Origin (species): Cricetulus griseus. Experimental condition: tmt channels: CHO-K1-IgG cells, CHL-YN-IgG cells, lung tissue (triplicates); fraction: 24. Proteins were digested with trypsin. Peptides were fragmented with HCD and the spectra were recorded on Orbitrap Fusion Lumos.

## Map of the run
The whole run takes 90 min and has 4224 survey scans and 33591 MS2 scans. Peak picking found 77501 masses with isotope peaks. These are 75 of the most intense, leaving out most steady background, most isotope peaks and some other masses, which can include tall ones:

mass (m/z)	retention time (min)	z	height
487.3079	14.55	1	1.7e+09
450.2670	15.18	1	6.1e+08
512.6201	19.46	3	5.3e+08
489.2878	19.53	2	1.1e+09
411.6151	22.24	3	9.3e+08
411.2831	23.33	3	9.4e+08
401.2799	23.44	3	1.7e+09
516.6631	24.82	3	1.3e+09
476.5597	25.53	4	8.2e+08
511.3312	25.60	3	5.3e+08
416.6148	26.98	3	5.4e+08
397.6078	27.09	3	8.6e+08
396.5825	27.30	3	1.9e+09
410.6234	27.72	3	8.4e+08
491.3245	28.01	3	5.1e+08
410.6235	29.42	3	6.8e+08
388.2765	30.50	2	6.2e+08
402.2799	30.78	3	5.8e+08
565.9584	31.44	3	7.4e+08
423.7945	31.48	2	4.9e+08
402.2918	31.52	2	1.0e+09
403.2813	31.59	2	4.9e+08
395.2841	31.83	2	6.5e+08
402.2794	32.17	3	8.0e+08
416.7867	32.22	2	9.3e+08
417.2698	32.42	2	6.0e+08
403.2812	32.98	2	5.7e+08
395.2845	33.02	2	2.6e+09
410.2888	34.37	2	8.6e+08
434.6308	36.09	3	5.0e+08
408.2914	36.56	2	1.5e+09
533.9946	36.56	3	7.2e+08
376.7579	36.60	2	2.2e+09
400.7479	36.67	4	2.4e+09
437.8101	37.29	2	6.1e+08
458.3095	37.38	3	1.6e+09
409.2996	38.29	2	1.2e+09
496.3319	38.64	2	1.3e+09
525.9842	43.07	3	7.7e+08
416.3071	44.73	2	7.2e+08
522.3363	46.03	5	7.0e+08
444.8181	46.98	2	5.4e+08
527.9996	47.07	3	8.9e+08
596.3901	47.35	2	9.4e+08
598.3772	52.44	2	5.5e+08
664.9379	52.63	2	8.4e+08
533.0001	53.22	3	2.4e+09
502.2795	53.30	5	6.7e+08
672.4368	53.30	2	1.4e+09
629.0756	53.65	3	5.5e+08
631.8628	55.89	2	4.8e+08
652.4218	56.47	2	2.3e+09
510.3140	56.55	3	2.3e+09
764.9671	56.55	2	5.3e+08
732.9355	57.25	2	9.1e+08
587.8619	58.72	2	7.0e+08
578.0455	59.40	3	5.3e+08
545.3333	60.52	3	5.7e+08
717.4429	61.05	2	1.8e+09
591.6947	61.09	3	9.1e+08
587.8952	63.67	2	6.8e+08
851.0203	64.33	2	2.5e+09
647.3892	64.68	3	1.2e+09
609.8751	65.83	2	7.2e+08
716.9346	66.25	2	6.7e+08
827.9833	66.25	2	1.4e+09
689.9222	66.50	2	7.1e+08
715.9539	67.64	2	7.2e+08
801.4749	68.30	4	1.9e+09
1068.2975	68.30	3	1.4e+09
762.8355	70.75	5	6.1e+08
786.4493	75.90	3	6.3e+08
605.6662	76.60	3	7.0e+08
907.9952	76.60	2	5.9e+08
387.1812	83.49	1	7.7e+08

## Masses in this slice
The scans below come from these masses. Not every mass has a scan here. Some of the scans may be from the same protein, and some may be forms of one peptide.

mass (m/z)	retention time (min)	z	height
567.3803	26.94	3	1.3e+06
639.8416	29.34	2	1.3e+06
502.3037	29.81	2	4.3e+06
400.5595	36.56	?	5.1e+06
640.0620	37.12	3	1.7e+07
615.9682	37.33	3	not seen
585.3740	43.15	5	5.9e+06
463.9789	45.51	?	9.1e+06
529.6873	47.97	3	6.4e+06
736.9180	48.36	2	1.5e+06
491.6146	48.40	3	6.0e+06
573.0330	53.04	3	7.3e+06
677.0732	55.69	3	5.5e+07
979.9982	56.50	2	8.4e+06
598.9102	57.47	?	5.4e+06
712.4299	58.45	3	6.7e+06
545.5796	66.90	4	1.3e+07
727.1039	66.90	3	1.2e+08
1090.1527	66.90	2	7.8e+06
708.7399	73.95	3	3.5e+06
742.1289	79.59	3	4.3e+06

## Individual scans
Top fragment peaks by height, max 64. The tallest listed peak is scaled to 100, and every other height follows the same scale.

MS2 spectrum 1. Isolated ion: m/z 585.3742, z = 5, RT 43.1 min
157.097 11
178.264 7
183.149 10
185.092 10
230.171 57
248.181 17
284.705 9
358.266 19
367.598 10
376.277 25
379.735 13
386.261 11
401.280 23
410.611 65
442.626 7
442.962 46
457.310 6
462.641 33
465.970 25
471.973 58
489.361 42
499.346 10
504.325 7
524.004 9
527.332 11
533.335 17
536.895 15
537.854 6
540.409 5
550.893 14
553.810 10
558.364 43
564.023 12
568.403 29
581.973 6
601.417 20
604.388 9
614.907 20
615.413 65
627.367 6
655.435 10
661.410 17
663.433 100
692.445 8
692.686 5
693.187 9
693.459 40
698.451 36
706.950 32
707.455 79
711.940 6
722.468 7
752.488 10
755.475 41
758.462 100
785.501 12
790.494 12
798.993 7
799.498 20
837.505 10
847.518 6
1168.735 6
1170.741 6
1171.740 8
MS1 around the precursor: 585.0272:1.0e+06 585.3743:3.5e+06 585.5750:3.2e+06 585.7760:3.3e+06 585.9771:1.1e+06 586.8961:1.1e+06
Best candidate: (+229.16)-K(+229.16)K(+229.16)GVEPSPSPIK(+229.16)PGDIK(+229.16), secure
From: Ubiquitin recognition factor in ER-associated degradation protein 1 (Ufd1, A0A8C2M8J3)
Annotated peaks: 157.097 is int(GV), 185.092 is int(PS), 230.171 is cleaved tag, 358.266 is y(1)-H2O, 367.598 is b(4)^3, 376.277 is y(1), 379.735 is y(5)^2, 410.611 is b(5)^3, 442.626 is y(8)^3, 442.962 is b(6)^3, 471.973 is b(7)^3, 489.361 is y(2), 504.325 is b(8)^3, 533.335 is b(9)^3, 550.893 is b(4)^2, 558.364 is y(6)^2, 568.403 is int(PIK(+229.16)), 581.973 is p-NH3^5, 604.388 is y(3), 614.907 is y(7)^2, 615.413 is b(5)^2, 627.367 is int(K(+229.16)PGD), 655.435 is int(SPIK(+229.16)), 661.410 is y(4), 663.433 is y(8)^2, 698.451 is b(7)-H2O^2, 706.950 is y(9)^2, 707.455 is b(7)^2, 722.468 is b(12)^3, 752.488 is int(PSPIK(+229.16)), 755.475 is y(10)^2, 758.462 is y(5), 790.494 is b(9)-H2O^2, 798.993 is y(11)^2, 799.498 is b(9)^2, 837.505 is int(PIK(+229.16)PGD), 847.518 is y(12)^2

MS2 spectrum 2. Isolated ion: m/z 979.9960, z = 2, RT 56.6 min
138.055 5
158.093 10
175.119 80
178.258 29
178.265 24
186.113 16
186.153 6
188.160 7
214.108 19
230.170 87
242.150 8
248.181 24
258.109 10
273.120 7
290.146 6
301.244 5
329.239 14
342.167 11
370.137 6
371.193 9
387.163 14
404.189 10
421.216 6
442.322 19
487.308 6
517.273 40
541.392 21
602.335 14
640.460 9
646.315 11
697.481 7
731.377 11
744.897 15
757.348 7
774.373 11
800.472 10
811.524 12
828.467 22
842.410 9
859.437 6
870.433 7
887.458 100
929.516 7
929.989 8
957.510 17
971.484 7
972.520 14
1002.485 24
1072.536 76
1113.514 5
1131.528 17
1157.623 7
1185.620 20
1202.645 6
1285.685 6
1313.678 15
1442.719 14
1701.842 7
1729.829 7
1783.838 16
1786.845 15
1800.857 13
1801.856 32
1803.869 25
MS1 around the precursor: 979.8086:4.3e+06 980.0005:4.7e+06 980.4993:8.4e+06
Best candidate: (+229.16)-LQEK(+100.02)EDLQELNDR, probable
From: Prelamin-A/C (Lmna, A0A9J7J7R1)
Annotated peaks: 158.093 is y(1)-NH3, 175.119 is y(1), 230.170 is cleaved tag, 242.150 is int(LQ), 258.109 is int(QE), 273.120 is y(2)-NH3, 290.146 is y(2), 371.193 is int(LQE), 387.163 is y(3)-NH3, 404.189 is y(3), 517.273 is y(4), 646.315 is y(5), 757.348 is y(6)-NH3, 774.373 is y(6), 800.472 is a(4), 828.467 is b(4), 870.433 is y(7)-NH3, 887.458 is y(7), 929.516 is a(5), 957.510 is b(5), 971.484 is p-NH3^2, 1002.485 is y(8), 1072.536 is b(6), 1113.514 is y(9)-H2O, 1131.528 is y(9), 1157.623 is a(7), 1185.620 is b(7), 1285.685 is a(8), 1313.678 is b(8), 1442.719 is b(9)

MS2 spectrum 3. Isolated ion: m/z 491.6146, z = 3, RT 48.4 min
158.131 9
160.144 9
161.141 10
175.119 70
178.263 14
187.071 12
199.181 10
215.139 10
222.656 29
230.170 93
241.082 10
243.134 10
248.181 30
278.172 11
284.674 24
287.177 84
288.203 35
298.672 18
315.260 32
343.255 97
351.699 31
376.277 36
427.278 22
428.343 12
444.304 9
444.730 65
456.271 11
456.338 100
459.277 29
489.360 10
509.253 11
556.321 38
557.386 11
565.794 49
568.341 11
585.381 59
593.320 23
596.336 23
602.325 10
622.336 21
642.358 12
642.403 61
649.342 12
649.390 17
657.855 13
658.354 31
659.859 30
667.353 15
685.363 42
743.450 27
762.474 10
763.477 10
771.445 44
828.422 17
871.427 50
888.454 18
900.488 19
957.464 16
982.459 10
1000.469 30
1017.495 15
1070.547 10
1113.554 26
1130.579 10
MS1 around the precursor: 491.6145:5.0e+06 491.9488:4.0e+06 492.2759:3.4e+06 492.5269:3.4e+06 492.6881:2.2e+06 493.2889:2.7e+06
Best candidate: (+229.16)-LLEGEEERLR, secure
From: Prelamin-A/C (Lmna, A0A9J7J7R1)
Annotated peaks: 175.119 is y(1), 187.071 is int(EG), 215.139 is int(LE-CO), 222.656 is y(3)^2, 230.170 is cleaved tag, 243.134 is int(LE), 278.172 is y(4)-H2O^2, 287.177 is y(4)^2, 288.203 is y(2), 315.260 is a(1), 343.255 is b(1), 351.699 is y(5)^2, 427.278 is y(3)-NH3, 428.343 is a(2), 444.304 is y(3), 444.730 is y(7)^2, 456.338 is b(2), 509.253 is y(8)^2, 556.321 is y(4)-NH3, 557.386 is a(3), 565.794 is y(9)^2, 585.381 is b(3), 593.320 is b(8)^2, 642.403 is b(4), 685.363 is y(5)-NH3, 743.450 is a(5), 771.445 is b(5), 871.427 is y(7)-NH3, 888.454 is y(7), 900.488 is b(6), 1000.469 is y(8)-NH3, 1017.495 is y(8), 1113.554 is y(9)-NH3, 1130.579 is y(9)
Apparently also in the isolation window: (+229.16)-AGTHILC(+57.02)IK(+229.16) (3+, m/z 490.97): 376.277 is y(1), 459.277 is b(3), 489.360 is y(2), 596.336 is b(4), 649.390 is y(3), 762.474 is y(4)

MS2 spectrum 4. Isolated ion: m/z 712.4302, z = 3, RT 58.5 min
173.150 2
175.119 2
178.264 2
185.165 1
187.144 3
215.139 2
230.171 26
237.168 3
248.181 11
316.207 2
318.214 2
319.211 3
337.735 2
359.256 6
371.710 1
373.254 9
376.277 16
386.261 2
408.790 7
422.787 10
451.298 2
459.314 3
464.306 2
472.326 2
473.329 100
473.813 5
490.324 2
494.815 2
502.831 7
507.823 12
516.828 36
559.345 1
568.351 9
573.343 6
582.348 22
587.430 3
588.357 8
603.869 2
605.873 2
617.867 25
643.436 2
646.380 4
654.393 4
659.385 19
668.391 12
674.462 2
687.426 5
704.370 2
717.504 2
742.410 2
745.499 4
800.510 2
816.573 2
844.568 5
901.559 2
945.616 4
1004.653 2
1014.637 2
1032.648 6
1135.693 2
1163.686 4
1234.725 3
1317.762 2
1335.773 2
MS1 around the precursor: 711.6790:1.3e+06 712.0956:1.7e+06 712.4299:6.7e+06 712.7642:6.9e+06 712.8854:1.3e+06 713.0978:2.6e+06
Best candidate: (+229.16)-K(+229.16)SAVTSMATLVDPK(+229.16), secure
From: Endoglin (Eng, A0A8C2MBV1)
Annotated peaks: 187.144 is int(TL-CO), 215.139 is int(TL), 230.171 is cleaved tag, 237.168 is y(2)^2, 337.735 is b(2)^2, 373.254 is b(3)^2, 376.277 is y(1), 422.787 is b(4)^2, 464.306 is b(5)-H2O^2, 473.329 is y(2), 507.823 is b(6)-H2O^2, 516.828 is b(6)^2, 573.343 is b(7)-H2O^2, 582.348 is b(7)^2, 587.430 is b(1), 588.357 is y(3), 617.867 is b(8)^2, 659.385 is b(9)-H2O^2, 668.391 is b(9)^2, 674.462 is b(2), 687.426 is y(4), 717.504 is a(3), 745.499 is b(3), 800.510 is y(5), 816.573 is a(4), 844.568 is b(4), 901.559 is y(6), 945.616 is b(5), 1004.653 is a(6), 1014.637 is b(6)-H2O, 1032.648 is b(6), 1135.693 is a(7), 1163.686 is b(7), 1234.725 is b(8), 1317.762 is b(9)-H2O, 1335.773 is b(9)

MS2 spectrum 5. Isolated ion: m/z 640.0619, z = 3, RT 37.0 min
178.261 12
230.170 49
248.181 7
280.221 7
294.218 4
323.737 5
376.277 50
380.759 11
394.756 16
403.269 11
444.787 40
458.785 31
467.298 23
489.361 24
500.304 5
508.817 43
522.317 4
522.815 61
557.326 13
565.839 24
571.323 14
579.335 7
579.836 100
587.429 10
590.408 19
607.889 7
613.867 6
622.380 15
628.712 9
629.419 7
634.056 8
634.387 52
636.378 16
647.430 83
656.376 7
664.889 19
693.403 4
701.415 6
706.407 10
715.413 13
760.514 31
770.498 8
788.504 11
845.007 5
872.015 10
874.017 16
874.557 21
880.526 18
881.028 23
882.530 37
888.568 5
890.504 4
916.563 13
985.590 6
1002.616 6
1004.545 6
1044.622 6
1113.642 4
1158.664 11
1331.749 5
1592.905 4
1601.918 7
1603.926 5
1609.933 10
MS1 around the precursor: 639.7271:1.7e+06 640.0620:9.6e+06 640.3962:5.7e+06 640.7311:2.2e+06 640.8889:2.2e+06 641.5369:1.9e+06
Best candidate: (+229.16)-K(+229.16)SNQQNLGTIK(+229.16), secure
From: Ribonucleoside-diphosphate reductase (Rrm1, G3I3B7)
Annotated peaks: 230.170 is cleaved tag, 294.218 is b(1)^2, 376.277 is y(1), 380.759 is y(5)^2, 394.756 is b(3)^2, 458.785 is b(4)^2, 489.361 is y(2), 522.815 is b(5)^2, 557.326 is y(8)-NH3^2, 565.839 is y(8)^2, 571.323 is b(6)-NH3^2, 579.836 is b(6)^2, 587.429 is b(1), 590.408 is y(3), 629.419 is y(4)-H2O, 634.056 is p-H2O^3, 634.387 is p-NH3^3, 636.378 is b(7)^2, 647.430 is y(4), 656.376 is b(8)-NH3^2, 664.889 is b(8)^2, 706.407 is b(9)-H2O^2, 715.413 is b(9)^2, 760.514 is y(5), 770.498 is b(3)-H2O, 788.504 is b(3), 874.557 is y(6), 888.568 is a(4), 916.563 is b(4), 985.590 is y(7)-NH3, 1002.616 is y(7), 1044.622 is b(5), 1113.642 is y(8)-NH3, 1158.664 is b(6), 1331.749 is y(10)

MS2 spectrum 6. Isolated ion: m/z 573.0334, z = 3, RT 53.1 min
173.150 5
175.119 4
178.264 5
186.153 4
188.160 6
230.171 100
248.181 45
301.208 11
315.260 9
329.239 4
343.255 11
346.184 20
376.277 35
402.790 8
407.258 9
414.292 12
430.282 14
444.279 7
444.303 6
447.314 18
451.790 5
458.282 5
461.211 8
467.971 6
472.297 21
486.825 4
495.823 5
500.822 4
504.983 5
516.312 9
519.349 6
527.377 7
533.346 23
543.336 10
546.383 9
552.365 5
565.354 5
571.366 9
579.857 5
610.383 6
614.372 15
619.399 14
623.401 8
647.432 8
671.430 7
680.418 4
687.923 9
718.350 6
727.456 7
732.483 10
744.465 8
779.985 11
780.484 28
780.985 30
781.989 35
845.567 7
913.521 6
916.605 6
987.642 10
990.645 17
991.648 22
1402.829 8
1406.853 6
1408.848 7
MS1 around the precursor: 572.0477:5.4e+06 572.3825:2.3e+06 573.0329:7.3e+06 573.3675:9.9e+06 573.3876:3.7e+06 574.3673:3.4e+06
Best candidate: (+229.16)-LEAALGEAK(+229.16)K(+229.16), secure
From: Prelamin-A/C (Lmna, A0A9J7J7R1)
Annotated peaks: 230.171 is cleaved tag, 315.260 is a(1), 343.255 is b(1), 376.277 is y(1), 402.790 is y(3)^2, 444.303 is a(2), 472.297 is b(2), 495.823 is y(5)^2, 543.336 is b(3), 552.365 is y(6)^2, 614.372 is b(4), 623.401 is y(8)^2, 687.923 is y(9)^2, 727.456 is b(5), 913.521 is b(7), 990.645 is y(5)

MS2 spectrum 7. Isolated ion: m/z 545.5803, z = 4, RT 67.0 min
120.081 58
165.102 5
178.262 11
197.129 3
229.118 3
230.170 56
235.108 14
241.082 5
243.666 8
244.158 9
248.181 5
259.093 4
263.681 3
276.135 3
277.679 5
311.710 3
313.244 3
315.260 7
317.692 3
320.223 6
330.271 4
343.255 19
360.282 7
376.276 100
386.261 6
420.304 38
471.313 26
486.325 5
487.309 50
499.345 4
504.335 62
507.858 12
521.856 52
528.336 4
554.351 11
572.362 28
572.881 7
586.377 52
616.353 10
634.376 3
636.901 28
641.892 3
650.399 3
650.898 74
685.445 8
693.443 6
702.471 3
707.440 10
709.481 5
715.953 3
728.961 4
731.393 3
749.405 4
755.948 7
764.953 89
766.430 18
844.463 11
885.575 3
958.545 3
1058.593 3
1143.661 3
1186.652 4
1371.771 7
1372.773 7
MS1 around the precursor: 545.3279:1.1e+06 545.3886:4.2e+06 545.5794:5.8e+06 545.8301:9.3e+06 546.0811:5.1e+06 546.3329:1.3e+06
Best candidate: (+229.16)-LQTLK(+229.16)EELDFQK(+229.16), secure
From: Prelamin-A/C (Lmna, A0A9J7J7R1)
Annotated peaks: 120.081 is Imm-F, 229.118 is int(LD), 230.170 is cleaved tag, 241.082 is int(EE-H2O), 244.158 is y(2)-NH3^2, 259.093 is int(EE), 276.135 is int(FQ), 315.260 is a(1), 317.692 is y(3)-NH3^2, 343.255 is b(1), 376.276 is y(1), 471.313 is b(2), 486.325 is y(2)-H2O, 487.309 is y(2)-NH3, 504.335 is y(2), 521.856 is b(5)^2, 554.351 is b(3)-H2O, 572.362 is b(3), 586.377 is b(6)^2, 616.353 is int(K(+229.16)EE), 634.376 is y(3)-NH3, 641.892 is b(7)-H2O^2, 650.898 is b(7)^2, 685.445 is b(4), 707.440 is b(8)^2, 749.405 is y(4)-NH3, 755.948 is b(9)-H2O^2, 764.953 is b(9)^2, 766.430 is y(4)

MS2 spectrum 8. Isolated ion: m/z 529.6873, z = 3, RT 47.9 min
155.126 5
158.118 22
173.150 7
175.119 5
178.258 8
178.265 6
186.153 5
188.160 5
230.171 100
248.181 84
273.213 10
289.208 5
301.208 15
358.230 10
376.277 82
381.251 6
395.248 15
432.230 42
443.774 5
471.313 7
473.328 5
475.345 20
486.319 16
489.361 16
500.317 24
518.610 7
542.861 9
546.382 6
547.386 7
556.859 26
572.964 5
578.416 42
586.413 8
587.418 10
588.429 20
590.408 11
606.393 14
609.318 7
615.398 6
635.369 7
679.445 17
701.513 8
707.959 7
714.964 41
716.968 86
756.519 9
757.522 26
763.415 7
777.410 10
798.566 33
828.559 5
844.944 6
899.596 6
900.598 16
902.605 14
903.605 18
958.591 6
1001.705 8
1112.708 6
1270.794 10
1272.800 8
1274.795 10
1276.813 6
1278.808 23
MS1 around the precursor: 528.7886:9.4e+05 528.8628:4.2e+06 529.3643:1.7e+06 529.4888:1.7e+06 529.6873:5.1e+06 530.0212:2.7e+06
Best candidate: (+229.16)-SDK(+229.16)PLLVK(+229.16), secure
From: Nucleolar protein 10 (Nol10, G3HB02)
Annotated peaks: 230.171 is cleaved tag, 289.208 is a(1), 376.277 is y(1), 395.248 is b(3)^2, 432.230 is b(2), 443.774 is b(4)^2, 475.345 is y(2), 500.317 is b(5)^2, 556.859 is b(6)^2, 578.416 is y(6)^2, 588.429 is y(3), 606.393 is b(7)^2, 701.513 is y(4), 798.566 is y(5), 1112.708 is b(6)

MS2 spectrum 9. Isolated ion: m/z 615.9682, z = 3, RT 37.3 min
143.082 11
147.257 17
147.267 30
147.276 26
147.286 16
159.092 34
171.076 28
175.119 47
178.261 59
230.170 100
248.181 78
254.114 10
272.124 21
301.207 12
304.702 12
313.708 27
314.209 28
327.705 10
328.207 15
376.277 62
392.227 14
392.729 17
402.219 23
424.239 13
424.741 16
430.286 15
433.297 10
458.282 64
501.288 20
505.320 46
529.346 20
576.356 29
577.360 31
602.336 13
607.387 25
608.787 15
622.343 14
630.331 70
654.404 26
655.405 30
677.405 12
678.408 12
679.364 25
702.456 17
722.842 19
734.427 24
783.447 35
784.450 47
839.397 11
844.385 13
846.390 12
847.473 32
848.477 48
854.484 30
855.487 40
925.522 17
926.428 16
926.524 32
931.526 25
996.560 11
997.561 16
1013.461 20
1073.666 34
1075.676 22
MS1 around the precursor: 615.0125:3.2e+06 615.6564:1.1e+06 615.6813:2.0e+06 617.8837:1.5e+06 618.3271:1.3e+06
Best candidate: (+229.16)-GDVEWSSC(+57.02)GPPNRR, probable
From: Prolyl 3-hydroxylase OGFOD1 (H671_3g8736, A0A061IFR3)
Annotated peaks: 159.092 is Imm-W, 175.119 is y(1), 230.170 is cleaved tag, 402.219 is b(2), 501.288 is b(3), 602.336 is a(4), 608.787 is y(10)^2, 622.343 is y(5)-NH3, 630.331 is b(4), 679.364 is y(6)-NH3, 722.842 is y(12)^2, 839.397 is y(7)-NH3, 926.428 is y(8)-NH3, 1013.461 is y(9)-NH3

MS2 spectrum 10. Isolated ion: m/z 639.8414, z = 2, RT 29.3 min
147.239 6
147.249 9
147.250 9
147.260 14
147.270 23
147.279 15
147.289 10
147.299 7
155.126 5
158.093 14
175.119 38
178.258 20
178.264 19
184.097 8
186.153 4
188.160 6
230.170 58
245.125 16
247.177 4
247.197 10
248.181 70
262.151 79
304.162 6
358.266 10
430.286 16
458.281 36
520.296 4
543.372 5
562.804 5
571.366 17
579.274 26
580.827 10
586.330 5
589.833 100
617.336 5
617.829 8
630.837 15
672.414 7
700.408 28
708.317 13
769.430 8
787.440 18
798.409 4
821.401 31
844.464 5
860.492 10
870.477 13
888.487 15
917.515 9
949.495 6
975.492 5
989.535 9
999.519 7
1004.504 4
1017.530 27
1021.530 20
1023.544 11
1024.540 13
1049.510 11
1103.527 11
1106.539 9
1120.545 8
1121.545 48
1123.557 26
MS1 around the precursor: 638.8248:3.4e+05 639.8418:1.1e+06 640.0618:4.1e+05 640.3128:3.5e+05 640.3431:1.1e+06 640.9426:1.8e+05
Best candidate: (+229.16)-K(+100.02)LESTESR, probable
From: Prelamin-A/C (Lmna, A0A9J7J7R1)
Annotated peaks: 158.093 is y(1)-NH3, 175.119 is y(1), 230.170 is cleaved tag, 245.125 is y(2)-NH3, 262.151 is y(2), 430.286 is a(1), 458.281 is b(1), 543.372 is a(2), 571.366 is b(2), 579.274 is y(5), 630.837 is p-H2O^2, 672.414 is a(3), 700.408 is b(3), 708.317 is y(6), 769.430 is b(4)-H2O, 787.440 is b(4), 821.401 is y(7), 860.492 is a(5), 870.477 is b(5)-H2O, 888.487 is b(5), 989.535 is a(6), 999.519 is b(6)-H2O, 1017.530 is b(6)

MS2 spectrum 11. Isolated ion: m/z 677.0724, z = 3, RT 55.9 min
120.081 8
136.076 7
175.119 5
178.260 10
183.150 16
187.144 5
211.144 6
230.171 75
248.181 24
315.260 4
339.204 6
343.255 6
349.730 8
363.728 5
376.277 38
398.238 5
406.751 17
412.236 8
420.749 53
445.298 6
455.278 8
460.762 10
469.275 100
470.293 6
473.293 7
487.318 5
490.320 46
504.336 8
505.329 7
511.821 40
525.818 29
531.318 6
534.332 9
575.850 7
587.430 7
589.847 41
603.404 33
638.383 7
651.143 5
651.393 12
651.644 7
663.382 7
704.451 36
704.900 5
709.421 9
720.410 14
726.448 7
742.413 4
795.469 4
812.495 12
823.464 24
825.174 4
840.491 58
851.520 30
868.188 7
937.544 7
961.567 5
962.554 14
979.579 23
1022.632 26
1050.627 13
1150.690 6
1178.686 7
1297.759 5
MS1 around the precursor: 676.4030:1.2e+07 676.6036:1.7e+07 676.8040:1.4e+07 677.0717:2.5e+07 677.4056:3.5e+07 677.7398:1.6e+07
Best candidate: (+229.16)-TRPAANPIQFTLNK(+229.16), secure
From: Ribonucleoside-diphosphate reductase (Rrm1, G3I3B7)
Annotated peaks: 120.081 is Imm-F, 183.150 is int(PI-CO), 211.144 is int(PI), 230.171 is cleaved tag, 339.204 is int(PIQ), 363.728 is b(5)^2, 376.277 is y(1), 412.236 is b(6)-NH3^2, 420.749 is b(6)^2, 460.762 is b(7)-NH3^2, 469.275 is b(7)^2, 470.293 is b(2)-NH3, 473.293 is y(2)-NH3, 487.318 is b(2), 490.320 is y(2), 525.818 is b(8)^2, 589.847 is b(9)^2, 603.404 is y(3), 638.383 is b(4)-NH3, 663.382 is b(10)^2, 704.451 is y(4), 704.900 is b(11)-H2O^2, 709.421 is b(5)-NH3, 726.448 is b(5), 812.495 is a(6), 823.464 is b(6)-NH3, 840.491 is b(6), 851.520 is y(5), 937.544 is b(7), 961.567 is y(6)-H2O, 962.554 is y(6)-NH3, 979.579 is y(6), 1022.632 is a(8), 1050.627 is b(8), 1150.690 is a(9), 1178.686 is b(9)

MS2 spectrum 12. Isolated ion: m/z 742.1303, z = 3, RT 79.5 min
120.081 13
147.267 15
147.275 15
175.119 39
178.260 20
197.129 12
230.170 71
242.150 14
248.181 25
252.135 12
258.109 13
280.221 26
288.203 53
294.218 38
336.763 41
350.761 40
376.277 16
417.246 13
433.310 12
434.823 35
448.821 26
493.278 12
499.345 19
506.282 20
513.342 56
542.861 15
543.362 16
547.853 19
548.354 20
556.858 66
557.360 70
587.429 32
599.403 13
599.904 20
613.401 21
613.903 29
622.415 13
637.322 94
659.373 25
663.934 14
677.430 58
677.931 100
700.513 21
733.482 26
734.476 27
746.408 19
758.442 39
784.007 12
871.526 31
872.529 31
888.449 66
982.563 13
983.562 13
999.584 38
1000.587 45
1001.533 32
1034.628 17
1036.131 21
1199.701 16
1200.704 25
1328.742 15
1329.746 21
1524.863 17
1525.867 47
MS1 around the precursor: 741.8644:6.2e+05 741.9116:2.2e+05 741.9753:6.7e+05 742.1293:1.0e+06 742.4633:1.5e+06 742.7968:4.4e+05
Best candidate: (+229.16)-K(+229.16)LPVESIQIVLEELR, secure
From: Vacuolar protein-sorting-associated protein 25 (Vps25, A0A3L7HA28)
Annotated peaks: 175.119 is y(1), 230.170 is cleaved tag, 288.203 is y(2), 294.218 is b(1)^2, 350.761 is b(2)^2, 417.246 is y(3), 448.821 is b(4)^2, 513.342 is b(5)^2, 547.853 is b(6)-H2O^2, 548.354 is b(6)-H2O^2 M+1, 556.858 is b(6)^2, 557.360 is b(6)^2 M+1, 587.429 is b(1), 613.401 is b(7)^2, 613.903 is b(7)^2 M+1, 659.373 is y(5), 677.430 is b(8)^2, 700.513 is b(2), 758.442 is y(6), 871.526 is y(7), 872.529 is y(7) M+1, 982.563 is y(8)-NH3, 983.562 is y(8)-NH3 M+1, 999.584 is y(8), 1000.587 is y(8) M+1, 1199.701 is y(10), 1328.742 is y(11), 1329.746 is y(11) M+1, 1524.863 is y(13)

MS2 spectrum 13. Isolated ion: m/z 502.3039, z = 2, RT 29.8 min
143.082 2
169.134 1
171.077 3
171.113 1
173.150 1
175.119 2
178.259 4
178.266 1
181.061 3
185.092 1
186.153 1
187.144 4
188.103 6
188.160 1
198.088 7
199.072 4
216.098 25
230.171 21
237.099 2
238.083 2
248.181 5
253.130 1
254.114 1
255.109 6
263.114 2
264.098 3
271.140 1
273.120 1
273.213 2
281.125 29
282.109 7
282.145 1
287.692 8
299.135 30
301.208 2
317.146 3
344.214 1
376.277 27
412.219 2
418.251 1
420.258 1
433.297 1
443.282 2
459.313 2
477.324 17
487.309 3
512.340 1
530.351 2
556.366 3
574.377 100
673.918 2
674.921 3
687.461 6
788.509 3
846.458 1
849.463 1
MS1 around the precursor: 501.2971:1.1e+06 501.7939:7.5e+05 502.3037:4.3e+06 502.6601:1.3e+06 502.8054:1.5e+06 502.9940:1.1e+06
Best candidate: unknown

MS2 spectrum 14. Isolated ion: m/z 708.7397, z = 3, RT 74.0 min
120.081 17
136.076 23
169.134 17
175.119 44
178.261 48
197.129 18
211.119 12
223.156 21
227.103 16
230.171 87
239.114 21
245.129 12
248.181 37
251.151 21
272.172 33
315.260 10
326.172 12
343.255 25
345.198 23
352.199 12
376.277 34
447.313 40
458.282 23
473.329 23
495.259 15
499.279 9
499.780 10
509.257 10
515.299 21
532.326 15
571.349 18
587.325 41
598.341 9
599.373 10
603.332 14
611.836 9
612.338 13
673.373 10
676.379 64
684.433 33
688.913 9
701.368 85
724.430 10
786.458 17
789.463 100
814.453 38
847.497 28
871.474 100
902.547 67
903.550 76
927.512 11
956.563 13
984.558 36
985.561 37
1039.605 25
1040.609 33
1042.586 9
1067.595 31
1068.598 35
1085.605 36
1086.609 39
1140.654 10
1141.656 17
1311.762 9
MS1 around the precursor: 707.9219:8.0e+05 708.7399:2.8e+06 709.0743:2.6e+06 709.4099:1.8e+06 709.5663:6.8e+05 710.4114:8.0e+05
Best candidate: (+229.16)-DLENLGLTHLIGSPFLR, secure
From: Nucleolar protein 10 (Nol10, G3HB02)
Annotated peaks: 120.081 is Imm-F, 175.119 is y(1), 211.119 is int(TH-CO), 223.156 is int(HL-CO), 230.171 is cleaved tag, 239.114 is int(TH), 245.129 is int(PF), 251.151 is int(HL), 345.198 is b(1), 352.199 is int(LTH), 458.282 is b(2), 515.299 is y(4)-NH3, 532.326 is y(4), 587.325 is b(3), 611.836 is b(9)^2, 612.338 is b(9)^2 M+1, 673.373 is a(4), 676.379 is y(6), 701.368 is b(4), 786.458 is a(5), 789.463 is y(7), 814.453 is b(5), 871.474 is b(6), 902.547 is y(8), 903.550 is y(8) M+1, 956.563 is a(7), 984.558 is b(7), 985.561 is b(7) M+1, 1039.605 is y(9), 1067.595 is b(8)-H2O, 1068.598 is b(8)-H2O M+1, 1085.605 is b(8), 1086.609 is b(8) M+1, 1140.654 is y(10)

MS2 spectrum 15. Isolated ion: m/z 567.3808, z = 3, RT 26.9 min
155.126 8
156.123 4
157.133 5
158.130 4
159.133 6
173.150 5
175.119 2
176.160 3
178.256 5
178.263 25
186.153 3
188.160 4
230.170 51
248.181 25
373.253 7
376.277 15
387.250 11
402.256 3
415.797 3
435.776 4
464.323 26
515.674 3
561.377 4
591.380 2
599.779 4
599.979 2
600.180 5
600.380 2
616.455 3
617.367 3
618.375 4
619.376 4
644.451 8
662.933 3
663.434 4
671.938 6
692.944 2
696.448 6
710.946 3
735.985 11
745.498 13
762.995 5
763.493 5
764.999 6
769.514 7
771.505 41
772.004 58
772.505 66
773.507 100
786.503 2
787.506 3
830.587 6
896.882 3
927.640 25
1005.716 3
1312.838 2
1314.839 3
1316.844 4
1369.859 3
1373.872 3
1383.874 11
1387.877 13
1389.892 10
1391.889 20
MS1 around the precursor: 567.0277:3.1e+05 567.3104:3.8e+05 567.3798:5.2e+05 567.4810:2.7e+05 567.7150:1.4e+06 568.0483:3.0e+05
Best candidate: (+229.16)-GK(+229.16)EPPK(+229.16)K(+229.16), probable
From: Heterogeneous nuclear ribonucleoprotein D-like (Hnrnpdl, A0A8C2LUA3)
Annotated peaks: 230.170 is cleaved tag, 376.277 is y(1), 387.250 is b(3)^2, 415.797 is y(3)^2, 435.776 is b(4)^2, 464.323 is y(4)^2, 561.377 is p-H2O^3, 616.455 is a(2), 644.451 is b(2), 662.933 is b(6)^2, 663.434 is b(6)^2 M+1, 745.498 is a(3), 830.587 is y(3), 927.640 is y(4)

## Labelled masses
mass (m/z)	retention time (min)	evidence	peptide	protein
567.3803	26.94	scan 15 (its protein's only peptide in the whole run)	(+229.16)-GK(+229.16)EPPK(+229.16)K(+229.16)	Hnrnpdl (rests on one peptide)
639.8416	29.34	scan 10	(+229.16)-K(+100.02)LESTESR	Lmna
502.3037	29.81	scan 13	unassigned	-
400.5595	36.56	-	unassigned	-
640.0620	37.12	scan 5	(+229.16)-K(+229.16)SNQQNLGTIK(+229.16)	Rrm1
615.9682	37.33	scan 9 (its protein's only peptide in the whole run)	(+229.16)-GDVEWSSC(+57.02)GPPNRR	Prolyl 3-hydroxylase OGFOD1 (A0A061IFR3) (rests on one peptide)
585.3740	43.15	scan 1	(+229.16)-K(+229.16)K(+229.16)GVEPSPSPIK(+229.16)PGDIK(+229.16)	Ufd1
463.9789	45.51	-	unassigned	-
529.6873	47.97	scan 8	(+229.16)-SDK(+229.16)PLLVK(+229.16)	Nol10
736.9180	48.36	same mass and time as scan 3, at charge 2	(+229.16)-LLEGEEERLR	Lmna
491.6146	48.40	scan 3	(+229.16)-LLEGEEERLR	Lmna
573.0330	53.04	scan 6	(+229.16)-LEAALGEAK(+229.16)K(+229.16)	Lmna
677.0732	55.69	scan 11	(+229.16)-TRPAANPIQFTLNK(+229.16)	Rrm1
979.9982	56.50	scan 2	(+229.16)-LQEK(+100.02)EDLQELNDR	Lmna
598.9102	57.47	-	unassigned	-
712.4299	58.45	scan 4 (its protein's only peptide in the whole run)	(+229.16)-K(+229.16)SAVTSMATLVDPK(+229.16)	Eng (rests on one peptide)
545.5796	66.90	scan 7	(+229.16)-LQTLK(+229.16)EELDFQK(+229.16)	Lmna
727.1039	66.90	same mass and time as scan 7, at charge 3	(+229.16)-LQTLK(+229.16)EELDFQK(+229.16)	Lmna
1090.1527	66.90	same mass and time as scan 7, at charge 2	(+229.16)-LQTLK(+229.16)EELDFQK(+229.16)	Lmna
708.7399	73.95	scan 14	(+229.16)-DLENLGLTHLIGSPFLR	Nol10
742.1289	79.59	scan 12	(+229.16)-K(+229.16)LPVESIQIVLEELR	Vps25

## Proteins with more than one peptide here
- Scans 2, 3, 6, 7 and 10: 5 peptides of Prelamin-A/C (Lmna, A0A9J7J7R1). These scans cover residues 79-91, 222-231, 247-258, 429-438 and 470-477 of its 713 residues.
- Scans 5 and 11: 2 peptides of Ribonucleoside-diphosphate reductase (Rrm1, G3I3B7). These scans cover residues 414-424 and 741-754 of its 792 residues.
- Scans 8 and 14: 2 peptides of Nucleolar protein 10 (Nol10, G3HB02). These scans cover residues 260-267 and 380-396 of its 690 residues.